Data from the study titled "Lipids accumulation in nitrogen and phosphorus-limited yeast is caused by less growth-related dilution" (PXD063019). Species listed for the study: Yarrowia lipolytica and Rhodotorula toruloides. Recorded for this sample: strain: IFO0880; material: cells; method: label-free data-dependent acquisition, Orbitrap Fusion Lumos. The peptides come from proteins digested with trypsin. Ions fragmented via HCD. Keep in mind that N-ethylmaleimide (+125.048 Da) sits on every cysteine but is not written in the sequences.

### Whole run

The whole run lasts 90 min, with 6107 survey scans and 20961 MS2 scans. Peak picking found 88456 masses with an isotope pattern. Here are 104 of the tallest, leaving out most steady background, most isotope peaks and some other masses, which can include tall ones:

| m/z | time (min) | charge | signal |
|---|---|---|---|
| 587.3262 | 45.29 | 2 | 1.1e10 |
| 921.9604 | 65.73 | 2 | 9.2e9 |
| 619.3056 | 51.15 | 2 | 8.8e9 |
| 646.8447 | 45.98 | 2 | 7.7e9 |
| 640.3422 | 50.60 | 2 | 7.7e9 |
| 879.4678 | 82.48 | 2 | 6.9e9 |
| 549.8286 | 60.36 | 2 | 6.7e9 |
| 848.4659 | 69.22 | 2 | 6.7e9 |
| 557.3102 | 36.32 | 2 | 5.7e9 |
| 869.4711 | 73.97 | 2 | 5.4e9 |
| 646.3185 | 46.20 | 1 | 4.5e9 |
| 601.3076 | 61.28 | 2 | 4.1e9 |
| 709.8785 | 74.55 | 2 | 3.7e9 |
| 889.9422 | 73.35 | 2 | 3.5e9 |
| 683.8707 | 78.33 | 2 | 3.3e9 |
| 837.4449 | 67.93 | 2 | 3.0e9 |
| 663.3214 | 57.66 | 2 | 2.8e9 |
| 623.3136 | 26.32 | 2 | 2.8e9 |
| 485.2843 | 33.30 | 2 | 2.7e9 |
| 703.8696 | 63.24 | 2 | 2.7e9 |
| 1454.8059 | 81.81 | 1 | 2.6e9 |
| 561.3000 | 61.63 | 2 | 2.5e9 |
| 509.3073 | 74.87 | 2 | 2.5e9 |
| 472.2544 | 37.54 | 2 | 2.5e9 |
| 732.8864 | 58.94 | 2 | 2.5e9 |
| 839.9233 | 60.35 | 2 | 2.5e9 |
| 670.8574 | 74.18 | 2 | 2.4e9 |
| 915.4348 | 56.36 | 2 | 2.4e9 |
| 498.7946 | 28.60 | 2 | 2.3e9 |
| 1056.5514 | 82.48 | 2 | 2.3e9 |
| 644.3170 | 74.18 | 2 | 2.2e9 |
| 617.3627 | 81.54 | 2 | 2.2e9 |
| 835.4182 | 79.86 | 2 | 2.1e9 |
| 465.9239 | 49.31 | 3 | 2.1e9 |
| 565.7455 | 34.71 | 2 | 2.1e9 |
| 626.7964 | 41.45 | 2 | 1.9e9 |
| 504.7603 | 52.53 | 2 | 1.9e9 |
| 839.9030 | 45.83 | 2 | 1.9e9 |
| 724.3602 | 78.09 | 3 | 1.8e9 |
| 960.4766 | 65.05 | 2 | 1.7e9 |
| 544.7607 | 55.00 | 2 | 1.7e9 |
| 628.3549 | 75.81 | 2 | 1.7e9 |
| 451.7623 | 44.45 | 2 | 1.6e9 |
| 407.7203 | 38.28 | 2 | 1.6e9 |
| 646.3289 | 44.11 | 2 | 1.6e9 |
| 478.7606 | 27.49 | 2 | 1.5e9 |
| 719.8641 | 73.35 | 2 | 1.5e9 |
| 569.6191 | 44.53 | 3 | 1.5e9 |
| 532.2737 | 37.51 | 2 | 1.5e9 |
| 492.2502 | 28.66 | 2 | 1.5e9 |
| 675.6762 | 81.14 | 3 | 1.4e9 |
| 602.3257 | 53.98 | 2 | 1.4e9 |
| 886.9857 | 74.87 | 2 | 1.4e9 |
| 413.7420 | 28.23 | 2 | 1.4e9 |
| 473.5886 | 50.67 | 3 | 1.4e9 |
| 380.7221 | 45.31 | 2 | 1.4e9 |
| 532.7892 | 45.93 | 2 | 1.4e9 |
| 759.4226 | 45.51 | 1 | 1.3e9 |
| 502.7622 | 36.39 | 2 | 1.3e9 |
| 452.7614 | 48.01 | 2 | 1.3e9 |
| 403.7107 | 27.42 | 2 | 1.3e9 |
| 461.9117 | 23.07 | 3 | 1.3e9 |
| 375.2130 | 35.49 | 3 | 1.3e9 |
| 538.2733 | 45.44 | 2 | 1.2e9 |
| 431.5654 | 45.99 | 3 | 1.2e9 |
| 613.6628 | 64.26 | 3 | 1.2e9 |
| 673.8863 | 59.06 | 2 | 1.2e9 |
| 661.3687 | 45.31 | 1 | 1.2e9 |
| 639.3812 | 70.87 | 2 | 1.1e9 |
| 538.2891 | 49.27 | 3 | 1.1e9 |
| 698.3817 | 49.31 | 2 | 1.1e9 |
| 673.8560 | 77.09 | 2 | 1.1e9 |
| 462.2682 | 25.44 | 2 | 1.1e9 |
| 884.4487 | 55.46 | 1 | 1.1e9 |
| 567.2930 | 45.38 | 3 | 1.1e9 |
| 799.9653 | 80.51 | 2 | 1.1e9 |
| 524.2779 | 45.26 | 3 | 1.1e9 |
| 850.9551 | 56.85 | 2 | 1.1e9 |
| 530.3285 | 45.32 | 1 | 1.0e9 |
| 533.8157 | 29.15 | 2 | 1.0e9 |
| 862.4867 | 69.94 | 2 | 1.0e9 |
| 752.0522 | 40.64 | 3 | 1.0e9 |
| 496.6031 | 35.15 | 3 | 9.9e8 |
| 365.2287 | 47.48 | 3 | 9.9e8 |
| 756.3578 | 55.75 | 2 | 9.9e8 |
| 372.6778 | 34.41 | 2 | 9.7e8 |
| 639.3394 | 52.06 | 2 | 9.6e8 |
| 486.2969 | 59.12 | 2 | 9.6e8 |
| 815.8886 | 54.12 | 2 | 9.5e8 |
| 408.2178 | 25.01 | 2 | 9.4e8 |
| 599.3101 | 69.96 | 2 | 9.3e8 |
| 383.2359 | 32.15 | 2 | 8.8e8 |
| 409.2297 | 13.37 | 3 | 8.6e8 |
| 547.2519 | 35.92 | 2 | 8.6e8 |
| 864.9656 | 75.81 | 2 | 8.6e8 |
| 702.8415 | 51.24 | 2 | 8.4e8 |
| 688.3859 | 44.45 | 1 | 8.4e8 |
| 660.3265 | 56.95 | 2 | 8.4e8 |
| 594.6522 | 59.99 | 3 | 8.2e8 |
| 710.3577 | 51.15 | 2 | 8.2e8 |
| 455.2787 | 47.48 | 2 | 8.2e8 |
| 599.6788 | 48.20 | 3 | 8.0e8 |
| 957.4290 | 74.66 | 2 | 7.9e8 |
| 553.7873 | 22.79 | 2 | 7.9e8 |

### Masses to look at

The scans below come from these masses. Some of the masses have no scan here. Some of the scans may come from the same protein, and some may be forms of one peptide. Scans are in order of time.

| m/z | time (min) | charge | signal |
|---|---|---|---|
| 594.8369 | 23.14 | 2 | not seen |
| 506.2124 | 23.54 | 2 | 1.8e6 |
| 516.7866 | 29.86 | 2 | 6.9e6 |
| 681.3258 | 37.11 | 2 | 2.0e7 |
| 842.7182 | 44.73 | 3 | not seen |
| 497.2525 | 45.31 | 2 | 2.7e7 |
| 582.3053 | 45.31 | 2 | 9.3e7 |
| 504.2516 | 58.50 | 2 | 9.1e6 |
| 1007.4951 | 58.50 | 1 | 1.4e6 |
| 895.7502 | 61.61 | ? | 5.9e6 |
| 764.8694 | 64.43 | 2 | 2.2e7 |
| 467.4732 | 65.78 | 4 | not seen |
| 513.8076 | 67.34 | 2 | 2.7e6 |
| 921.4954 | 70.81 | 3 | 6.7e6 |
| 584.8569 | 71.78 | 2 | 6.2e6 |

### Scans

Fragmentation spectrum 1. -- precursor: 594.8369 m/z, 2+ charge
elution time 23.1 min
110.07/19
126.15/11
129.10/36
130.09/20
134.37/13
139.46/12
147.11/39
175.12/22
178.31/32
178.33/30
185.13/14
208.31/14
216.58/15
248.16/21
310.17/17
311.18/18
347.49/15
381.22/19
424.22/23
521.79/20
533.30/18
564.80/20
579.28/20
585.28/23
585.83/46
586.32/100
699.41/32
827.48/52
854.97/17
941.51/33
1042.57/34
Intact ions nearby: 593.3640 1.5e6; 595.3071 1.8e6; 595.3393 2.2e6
Best hit: RTQLSLQNTK
Match confidence: fairly confident
Protein: Uncharacterized protein (AAT19DRAFT_11580, A0A2S9ZVZ6)
Labelled peaks: 147.11 = y1, 248.16 = y2, 586.32 = b5, 699.41 = b6, 827.48 = b7, 941.51 = b8, 1042.57 = b9, 521.79 = b9++, 129.10 = y1-H2O, 130.09 = y1-NH3, 585.83 = prec-H2O++

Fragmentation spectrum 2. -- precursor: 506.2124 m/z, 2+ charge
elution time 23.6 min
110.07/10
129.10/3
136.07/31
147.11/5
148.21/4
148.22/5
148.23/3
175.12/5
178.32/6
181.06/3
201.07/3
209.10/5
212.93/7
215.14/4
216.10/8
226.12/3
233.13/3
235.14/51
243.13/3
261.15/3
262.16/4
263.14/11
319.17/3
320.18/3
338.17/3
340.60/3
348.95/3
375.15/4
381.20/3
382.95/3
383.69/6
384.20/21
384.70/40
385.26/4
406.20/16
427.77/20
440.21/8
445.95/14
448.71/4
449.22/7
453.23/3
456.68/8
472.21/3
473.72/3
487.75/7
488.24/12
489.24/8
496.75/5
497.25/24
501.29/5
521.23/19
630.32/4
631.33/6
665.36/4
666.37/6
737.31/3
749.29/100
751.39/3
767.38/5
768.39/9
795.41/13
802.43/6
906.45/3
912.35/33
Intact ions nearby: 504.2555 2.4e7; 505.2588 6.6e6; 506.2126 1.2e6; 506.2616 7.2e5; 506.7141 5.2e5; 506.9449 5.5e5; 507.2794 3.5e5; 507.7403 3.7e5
Best hit: VYCDGSSR
Match confidence: confident
Protein: Ribonuclease H (AAT19DRAFT_15433, A0A2T0A7G3)
Labelled peaks: 175.12 = y1, 406.20 = y4, 521.23 = y5, 749.29 = y6, 375.15 = y6++, 912.35 = y7, 456.68 = y7++, 263.14 = b2, 235.14 = a2, 136.07 = Y immonium

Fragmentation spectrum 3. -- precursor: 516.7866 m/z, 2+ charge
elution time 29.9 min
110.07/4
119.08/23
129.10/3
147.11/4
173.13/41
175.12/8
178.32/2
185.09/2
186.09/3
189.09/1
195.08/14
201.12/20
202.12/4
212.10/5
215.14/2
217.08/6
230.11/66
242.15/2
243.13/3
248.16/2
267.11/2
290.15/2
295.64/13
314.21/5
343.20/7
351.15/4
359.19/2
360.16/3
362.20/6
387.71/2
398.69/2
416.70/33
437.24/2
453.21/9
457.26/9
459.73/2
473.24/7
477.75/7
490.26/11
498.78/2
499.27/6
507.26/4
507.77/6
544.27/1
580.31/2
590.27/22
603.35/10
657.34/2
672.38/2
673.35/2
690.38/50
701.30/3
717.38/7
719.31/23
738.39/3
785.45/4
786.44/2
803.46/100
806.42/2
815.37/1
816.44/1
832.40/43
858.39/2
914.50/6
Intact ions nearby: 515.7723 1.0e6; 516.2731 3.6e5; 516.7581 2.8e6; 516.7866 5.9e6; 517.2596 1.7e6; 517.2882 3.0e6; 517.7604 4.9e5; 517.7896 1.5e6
Best hit: TQLSLQNTK
Match confidence: confident
Protein: Uncharacterized protein (AAT19DRAFT_11580, A0A2S9ZVZ6)
Labelled peaks: 147.11 = y1, 248.16 = y2, 362.20 = y3, 490.26 = y4, 603.35 = y5, 690.38 = y6, 803.46 = y7, 230.11 = b2, 343.20 = b3, 129.10 = y1-H2O, 473.24 = y4-NH3, 673.35 = y6-NH3, 785.45 = y7-H2O, 786.44 = y7-NH3, 914.50 = y8-NH3, 457.26 = y8-H2O++, 212.10 = b2-H2O, 202.12 = a2, 242.15 = internal QL
Probable second peptide in the scan: SILEHYDR (2+, m/z 516.76): 175.12 = y1, 201.12 = b2, 290.15 = y2, 314.21 = b3, 453.21 = y3, 580.31 = b5, 590.27 = y4, 719.31 = y5, 832.40 = y6

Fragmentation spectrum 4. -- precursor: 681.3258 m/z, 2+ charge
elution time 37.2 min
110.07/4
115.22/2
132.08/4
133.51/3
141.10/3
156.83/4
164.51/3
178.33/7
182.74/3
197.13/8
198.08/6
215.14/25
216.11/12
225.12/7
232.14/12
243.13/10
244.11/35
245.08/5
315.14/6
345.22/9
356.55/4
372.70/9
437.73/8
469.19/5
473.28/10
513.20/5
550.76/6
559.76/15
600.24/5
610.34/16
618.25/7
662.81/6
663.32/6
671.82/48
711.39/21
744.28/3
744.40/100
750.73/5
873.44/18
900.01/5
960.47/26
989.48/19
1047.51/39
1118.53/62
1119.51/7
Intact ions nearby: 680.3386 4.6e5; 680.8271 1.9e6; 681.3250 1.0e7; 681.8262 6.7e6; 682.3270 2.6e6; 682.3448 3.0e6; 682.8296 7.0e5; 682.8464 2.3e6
Best hit: GWASSEPGSQSLR
Match confidence: fairly confident
Protein: Arf GTPase activating protein (AAT19DRAFT_12444, A0A2T0AG95)
Labelled peaks: 744.40 = y7, 372.70 = y7++, 873.44 = y8, 960.47 = y9, 1047.51 = y10, 1118.53 = y11, 244.11 = b2, 315.14 = b3, 618.25 = b6, 600.24 = b6-H2O, 216.11 = a2
Probable second peptide in the scan: EIEDYTHQIGR (2+, m/z 680.83): 232.14 = y2, 243.13 = b2, 345.22 = y3, 473.28 = y4, 610.34 = y5, 711.39 = y6, 989.48 = y8

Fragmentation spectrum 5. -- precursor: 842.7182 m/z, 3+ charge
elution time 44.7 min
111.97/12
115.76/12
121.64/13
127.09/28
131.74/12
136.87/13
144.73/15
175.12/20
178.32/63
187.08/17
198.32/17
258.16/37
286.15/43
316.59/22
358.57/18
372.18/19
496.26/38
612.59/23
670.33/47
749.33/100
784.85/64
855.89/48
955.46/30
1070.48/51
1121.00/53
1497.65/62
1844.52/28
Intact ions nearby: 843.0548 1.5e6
Best hit: VWTESNVAAAPSNEDDGLSSPSHR
Match confidence: fairly confident
Protein: BY PROTMAP: gi|342319478|gb|EGU11426.1| Proteophosphoglycan ppg4 [Rhodotorula glutinis ATCC 204091] (FGENESH: predicted gene_13.109, A0A0K3CN67)
Labelled peaks: 175.12 = y1, 496.26 = y4, 670.33 = y6, 955.46 = y9, 1070.48 = y10, 1497.65 = y14, 749.33 = y14++, 784.85 = y15++, 855.89 = y17++, 1121.00 = y22++, 286.15 = b2, 258.16 = a2

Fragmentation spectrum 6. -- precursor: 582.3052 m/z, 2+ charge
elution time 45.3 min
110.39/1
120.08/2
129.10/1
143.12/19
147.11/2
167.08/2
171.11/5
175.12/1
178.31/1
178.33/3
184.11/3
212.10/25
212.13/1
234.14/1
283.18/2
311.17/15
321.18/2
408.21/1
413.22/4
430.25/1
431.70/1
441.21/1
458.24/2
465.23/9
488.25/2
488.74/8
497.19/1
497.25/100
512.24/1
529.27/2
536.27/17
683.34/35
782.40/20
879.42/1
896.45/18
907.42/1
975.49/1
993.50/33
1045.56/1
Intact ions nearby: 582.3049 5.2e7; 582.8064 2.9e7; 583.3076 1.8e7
Best hit: AVPNVFAGSSSK
Match confidence: confident
Protein: Ribonuclease H (AAT19DRAFT_15433, A0A2T0A7G3)
Labelled peaks: 147.11 = y1, 234.14 = y2, 321.18 = y3, 408.21 = y4, 465.23 = y5, 536.27 = y6, 683.34 = y7, 782.40 = y8, 896.45 = y9, 993.50 = y10, 497.25 = y10++, 171.11 = b2, 129.10 = y1-H2O, 879.42 = y9-NH3, 975.49 = y10-H2O, 488.25 = y10-H2O++, 488.74 = y10-NH3++, 143.12 = a2, 184.11 = internal PN-CO, 212.10 = internal PN, 311.17 = internal VPN, 458.24 = internal PNVF, 120.08 = F immonium

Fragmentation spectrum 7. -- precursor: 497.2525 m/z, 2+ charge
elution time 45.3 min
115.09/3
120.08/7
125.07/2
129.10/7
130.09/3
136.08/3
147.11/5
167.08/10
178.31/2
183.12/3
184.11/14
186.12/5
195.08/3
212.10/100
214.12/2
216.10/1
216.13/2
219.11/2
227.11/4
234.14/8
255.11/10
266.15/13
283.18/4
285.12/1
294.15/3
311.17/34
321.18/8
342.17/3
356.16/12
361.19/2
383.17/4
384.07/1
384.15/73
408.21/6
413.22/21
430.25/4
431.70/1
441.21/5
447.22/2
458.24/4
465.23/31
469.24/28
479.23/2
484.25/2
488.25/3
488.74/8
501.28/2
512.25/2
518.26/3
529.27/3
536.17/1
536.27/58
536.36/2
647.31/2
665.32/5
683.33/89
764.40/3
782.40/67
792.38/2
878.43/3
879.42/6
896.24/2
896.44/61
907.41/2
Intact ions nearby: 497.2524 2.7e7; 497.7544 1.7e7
Against scan 6, this peptide measures about 170.11 Da lighter. The two peak together, so the shorter may have broken off the longer in the ion source. Shared peaks include that scan's y2, y3, y4, y5, y6, y7, y8 and y9.
Best hit: PNVFAGSSSK
Match confidence: confident
Protein: Ribonuclease H (AAT19DRAFT_15433, A0A2T0A7G3)
Labelled peaks: 147.11 = y1, 234.14 = y2, 321.18 = y3, 408.21 = y4, 465.23 = y5, 536.27 = y6, 683.33 = y7, 342.17 = y7++, 782.40 = y8, 896.44 = y9, 212.10 = b2, 311.17 = b3, 458.24 = b4, 529.27 = b5, 129.10 = y1-H2O, 130.09 = y1-NH3, 216.13 = y2-H2O, 447.22 = y5-H2O, 518.26 = y6-H2O, 665.32 = y7-H2O, 764.40 = y8-H2O, 878.43 = y9-H2O, 879.42 = y9-NH3, 195.08 = b2-NH3, 294.15 = b3-NH3, 441.21 = b4-NH3, 512.25 = b5-NH3, 184.11 = a2, 283.18 = a3, 430.25 = a4, 501.28 = a5, 488.25 = prec-H2O++, 488.74 = prec-NH3++, 186.12 = internal NV-CO, 214.12 = internal NV, 216.10 = internal AGS, 219.11 = internal FA, 361.19 = internal NVF, 120.08 = F immonium

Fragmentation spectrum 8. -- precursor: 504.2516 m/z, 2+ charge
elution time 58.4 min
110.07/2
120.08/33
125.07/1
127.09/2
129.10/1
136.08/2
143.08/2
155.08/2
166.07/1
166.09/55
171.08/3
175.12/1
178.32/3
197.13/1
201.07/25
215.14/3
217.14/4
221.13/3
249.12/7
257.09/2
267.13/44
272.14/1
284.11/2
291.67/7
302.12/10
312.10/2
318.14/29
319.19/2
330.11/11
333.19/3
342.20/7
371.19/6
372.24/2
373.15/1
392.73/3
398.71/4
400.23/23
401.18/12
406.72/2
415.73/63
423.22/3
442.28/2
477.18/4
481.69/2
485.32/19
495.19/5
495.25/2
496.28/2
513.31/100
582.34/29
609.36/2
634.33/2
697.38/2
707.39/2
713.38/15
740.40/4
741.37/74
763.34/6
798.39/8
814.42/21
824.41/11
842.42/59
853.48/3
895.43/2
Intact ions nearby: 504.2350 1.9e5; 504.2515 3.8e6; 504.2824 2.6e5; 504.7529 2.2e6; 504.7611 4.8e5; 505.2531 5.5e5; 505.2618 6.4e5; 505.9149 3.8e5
Best hit: RATAICTF
Match confidence: fairly confident
Protein: Inosine triphosphate pyrophosphatase (FGENESH: predicted gene_5.126, A0A0K3CDU4)
Labelled peaks: 166.09 = y1, 267.13 = y2, 495.19 = y3, 400.23 = b4, 513.31 = b5, 741.37 = b6, 371.19 = b6++, 842.42 = b7, 249.12 = y2-H2O, 477.18 = y3-H2O, 824.41 = b7-H2O, 372.24 = a4, 485.32 = a5, 713.38 = a6, 814.42 = a7, 495.25 = prec-H2O++, 302.12 = internal CT-CO, 312.10 = internal CT-H2O, 330.11 = internal CT, 120.08 = F immonium

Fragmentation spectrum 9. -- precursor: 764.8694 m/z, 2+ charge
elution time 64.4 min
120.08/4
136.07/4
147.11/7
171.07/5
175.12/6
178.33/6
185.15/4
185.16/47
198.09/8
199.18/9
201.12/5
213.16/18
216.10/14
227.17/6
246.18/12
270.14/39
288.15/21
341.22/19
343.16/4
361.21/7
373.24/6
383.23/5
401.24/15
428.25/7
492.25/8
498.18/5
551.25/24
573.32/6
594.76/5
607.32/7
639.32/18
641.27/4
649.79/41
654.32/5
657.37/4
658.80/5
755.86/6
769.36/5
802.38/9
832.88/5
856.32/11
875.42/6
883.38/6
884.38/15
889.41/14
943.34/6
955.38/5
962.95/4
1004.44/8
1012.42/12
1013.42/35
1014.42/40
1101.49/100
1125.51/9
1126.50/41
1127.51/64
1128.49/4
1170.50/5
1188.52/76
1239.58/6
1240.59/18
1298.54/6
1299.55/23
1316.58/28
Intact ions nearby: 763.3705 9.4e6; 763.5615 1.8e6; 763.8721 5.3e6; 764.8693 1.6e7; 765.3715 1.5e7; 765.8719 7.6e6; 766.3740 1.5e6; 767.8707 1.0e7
Best hit: no confident match
Several fragments fit a peptide of similar m/z: SSLIIEDDYDLSR (2+, m/z 763.37): 175.12 = y1, 288.15 = b3, 401.24 = b4, 883.38 = y7, 1012.42 = y8, 1125.51 = y9

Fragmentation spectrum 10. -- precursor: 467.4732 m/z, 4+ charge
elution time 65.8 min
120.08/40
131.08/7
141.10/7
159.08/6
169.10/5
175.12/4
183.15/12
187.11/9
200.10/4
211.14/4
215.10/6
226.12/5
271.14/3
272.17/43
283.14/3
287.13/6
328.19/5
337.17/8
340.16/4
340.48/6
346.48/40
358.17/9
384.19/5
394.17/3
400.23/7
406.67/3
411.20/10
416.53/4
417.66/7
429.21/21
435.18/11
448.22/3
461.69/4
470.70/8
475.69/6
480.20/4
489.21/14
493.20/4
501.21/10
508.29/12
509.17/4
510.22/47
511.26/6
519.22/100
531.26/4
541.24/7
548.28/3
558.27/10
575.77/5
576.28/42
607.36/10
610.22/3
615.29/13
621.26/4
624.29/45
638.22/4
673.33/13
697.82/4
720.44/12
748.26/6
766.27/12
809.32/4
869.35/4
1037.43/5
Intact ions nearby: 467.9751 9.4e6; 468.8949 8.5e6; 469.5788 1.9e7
Best hit: no reliable match

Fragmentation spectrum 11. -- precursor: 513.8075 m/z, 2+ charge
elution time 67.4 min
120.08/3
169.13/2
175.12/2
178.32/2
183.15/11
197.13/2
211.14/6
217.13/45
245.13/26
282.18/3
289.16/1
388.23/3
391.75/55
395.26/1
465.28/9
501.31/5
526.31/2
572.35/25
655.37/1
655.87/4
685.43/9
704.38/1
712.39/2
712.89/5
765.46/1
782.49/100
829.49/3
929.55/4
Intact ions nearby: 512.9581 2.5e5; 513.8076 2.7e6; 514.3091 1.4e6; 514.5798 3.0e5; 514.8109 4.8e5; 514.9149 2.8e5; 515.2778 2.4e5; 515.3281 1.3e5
Best hit: PFPIALVNR
Match confidence: confident
Protein: PLD phosphodiesterase domain-containing protein (AAT19DRAFT_10310, A0A2T0A0C4)
Labelled peaks: 175.12 = y1, 289.16 = y2, 388.23 = y3, 501.31 = y4, 572.35 = y5, 685.43 = y6, 782.49 = y7, 391.75 = y7++, 929.55 = y8, 465.28 = y8++, 245.13 = b2, 526.31 = b5, 765.46 = y7-NH3, 217.13 = a2, 183.15 = internal PI-CO, 211.14 = internal PI, 282.18 = internal PIA, 395.26 = internal PIAL, 120.08 = F immonium

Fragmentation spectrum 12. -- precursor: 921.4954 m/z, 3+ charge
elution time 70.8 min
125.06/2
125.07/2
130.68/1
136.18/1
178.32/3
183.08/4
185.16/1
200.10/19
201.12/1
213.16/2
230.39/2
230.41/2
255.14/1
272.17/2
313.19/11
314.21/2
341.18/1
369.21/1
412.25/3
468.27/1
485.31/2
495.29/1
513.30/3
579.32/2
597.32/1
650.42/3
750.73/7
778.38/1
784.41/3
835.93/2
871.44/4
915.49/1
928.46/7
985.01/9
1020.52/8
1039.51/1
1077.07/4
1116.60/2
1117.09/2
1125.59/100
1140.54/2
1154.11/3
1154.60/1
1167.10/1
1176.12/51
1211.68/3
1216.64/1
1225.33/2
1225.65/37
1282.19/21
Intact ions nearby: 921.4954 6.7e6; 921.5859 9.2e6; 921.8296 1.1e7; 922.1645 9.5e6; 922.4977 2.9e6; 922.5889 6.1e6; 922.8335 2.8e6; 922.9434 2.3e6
Best hit: AQIVTPLALNATNEDLATGEVVNRPR
Match confidence: fairly confident
Protein: BY PROTMAP: gi|342319478|gb|EGU11426.1| Proteophosphoglycan ppg4 [Rhodotorula glutinis ATCC 204091] (FGENESH: predicted gene_13.109, A0A0K3CN67)
Labelled peaks: 272.17 = y2, 1211.68 = y11, 835.93 = y15++, 871.44 = y16++, 928.46 = y17++, 985.01 = y18++, 1020.52 = y19++, 1077.07 = y20++, 1125.59 = y21++, 1176.12 = y22++, 1225.65 = y23++, 1282.19 = y24++, 200.10 = b2, 313.19 = b3, 412.25 = b4, 513.30 = b5, 255.14 = y2-NH3, 1117.09 = y21-NH3++, 1216.64 = y23-H2O++, 183.08 = b2-NH3, 495.29 = b5-H2O, 485.31 = a5, 915.49 = prec-H2O+++, 185.16 = internal IV-CO, 201.12 = internal VT, 213.16 = internal IV, 314.21 = internal IVT

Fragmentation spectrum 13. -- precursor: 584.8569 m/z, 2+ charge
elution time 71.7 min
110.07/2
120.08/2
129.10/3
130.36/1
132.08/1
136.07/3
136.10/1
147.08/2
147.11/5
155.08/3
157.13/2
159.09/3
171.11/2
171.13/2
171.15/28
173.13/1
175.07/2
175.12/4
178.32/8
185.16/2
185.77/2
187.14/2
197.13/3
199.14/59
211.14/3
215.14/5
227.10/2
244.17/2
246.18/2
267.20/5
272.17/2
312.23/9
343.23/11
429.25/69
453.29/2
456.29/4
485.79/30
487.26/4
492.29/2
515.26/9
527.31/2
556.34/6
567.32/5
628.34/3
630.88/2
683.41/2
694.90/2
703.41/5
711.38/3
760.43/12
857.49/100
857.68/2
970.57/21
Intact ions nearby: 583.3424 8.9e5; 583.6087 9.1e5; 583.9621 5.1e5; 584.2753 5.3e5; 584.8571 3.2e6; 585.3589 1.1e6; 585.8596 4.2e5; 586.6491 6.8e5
Best hit: VVLPGFGGVPVK
Match confidence: confident
Protein: RHTO0S05e05402g1_1 (RHTO0S_05e05402g, A0A061B0S9)
Labelled peaks: 147.11 = y1, 246.18 = y2, 343.23 = y3, 556.34 = y6, 703.41 = y7, 760.43 = y8, 857.49 = y9, 429.25 = y9++, 970.57 = y10, 485.79 = y10++, 199.14 = b2, 312.23 = b3, 129.10 = y1-H2O, 171.15 = a2, 155.08 = internal PG, 197.13 = internal VP, 211.14 = internal LP, 515.26 = internal PGFGGV, 120.08 = F immonium

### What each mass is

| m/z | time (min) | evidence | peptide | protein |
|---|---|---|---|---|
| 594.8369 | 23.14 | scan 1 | RTQLSLQNTK | Uncharacterized protein (A0A2S9ZVZ6) |
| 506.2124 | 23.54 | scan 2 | VYCDGSSR | Ribonuclease H (A0A2T0A7G3) |
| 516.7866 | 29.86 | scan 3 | TQLSLQNTK | Uncharacterized protein (A0A2S9ZVZ6) |
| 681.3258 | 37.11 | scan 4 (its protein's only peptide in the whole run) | GWASSEPGSQSLR | Arf GTPase activating protein (A0A2T0AG95) (rests on one peptide) |
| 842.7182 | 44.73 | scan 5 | VWTESNVAAAPSNEDDGLSSPSHR | BY PROTMAP: gi|342319478|gb|EGU11426.1| Proteophosphoglycan ppg4 [Rhodotorula glutinis ATCC 204091] (A0A0K3CN67) |
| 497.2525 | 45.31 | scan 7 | PNVFAGSSSK | Ribonuclease H (A0A2T0A7G3) |
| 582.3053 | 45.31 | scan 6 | AVPNVFAGSSSK | Ribonuclease H (A0A2T0A7G3) |
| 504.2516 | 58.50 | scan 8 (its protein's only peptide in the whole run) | RATAICTF | Inosine triphosphate pyrophosphatase (A0A0K3CDU4) (rests on one peptide) |
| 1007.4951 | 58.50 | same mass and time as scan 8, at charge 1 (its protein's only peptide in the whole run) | RATAICTF | Inosine triphosphate pyrophosphatase (A0A0K3CDU4) (rests on one peptide) |
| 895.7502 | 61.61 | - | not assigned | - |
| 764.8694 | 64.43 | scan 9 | not assigned | - |
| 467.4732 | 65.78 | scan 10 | not assigned | - |
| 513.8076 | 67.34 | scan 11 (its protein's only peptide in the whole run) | PFPIALVNR | PLD phosphodiesterase domain-containing protein (A0A2T0A0C4) (rests on one peptide) |
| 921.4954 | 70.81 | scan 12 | AQIVTPLALNATNEDLATGEVVNRPR | BY PROTMAP: gi|342319478|gb|EGU11426.1| Proteophosphoglycan ppg4 [Rhodotorula glutinis ATCC 204091] (A0A0K3CN67) |
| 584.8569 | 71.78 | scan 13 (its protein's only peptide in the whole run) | VVLPGFGGVPVK | RHTO0S05e05402g1_1 (A0A061B0S9) (rests on one peptide) |

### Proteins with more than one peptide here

- Scans 1 and 3: 2 peptides of Uncharacterized protein (AAT19DRAFT_11580, A0A2S9ZVZ6). These scans cover residues 354-363 of its 572 residues.
- Scans 2, 6 and 7: 3 peptides of Ribonuclease H (AAT19DRAFT_15433, A0A2T0A7G3). These scans cover residues 107-118 and 121-128 of its 333 residues.
- Scans 5 and 12: 2 peptides of BY PROTMAP: gi|342319478|gb|EGU11426.1| Proteophosphoglycan ppg4 [Rhodotorula glutinis ATCC 204091] (FGENESH: predicted gene_13.109, A0A0K3CN67). These scans cover residues 846-869 and 1098-1123 of its 1563 residues.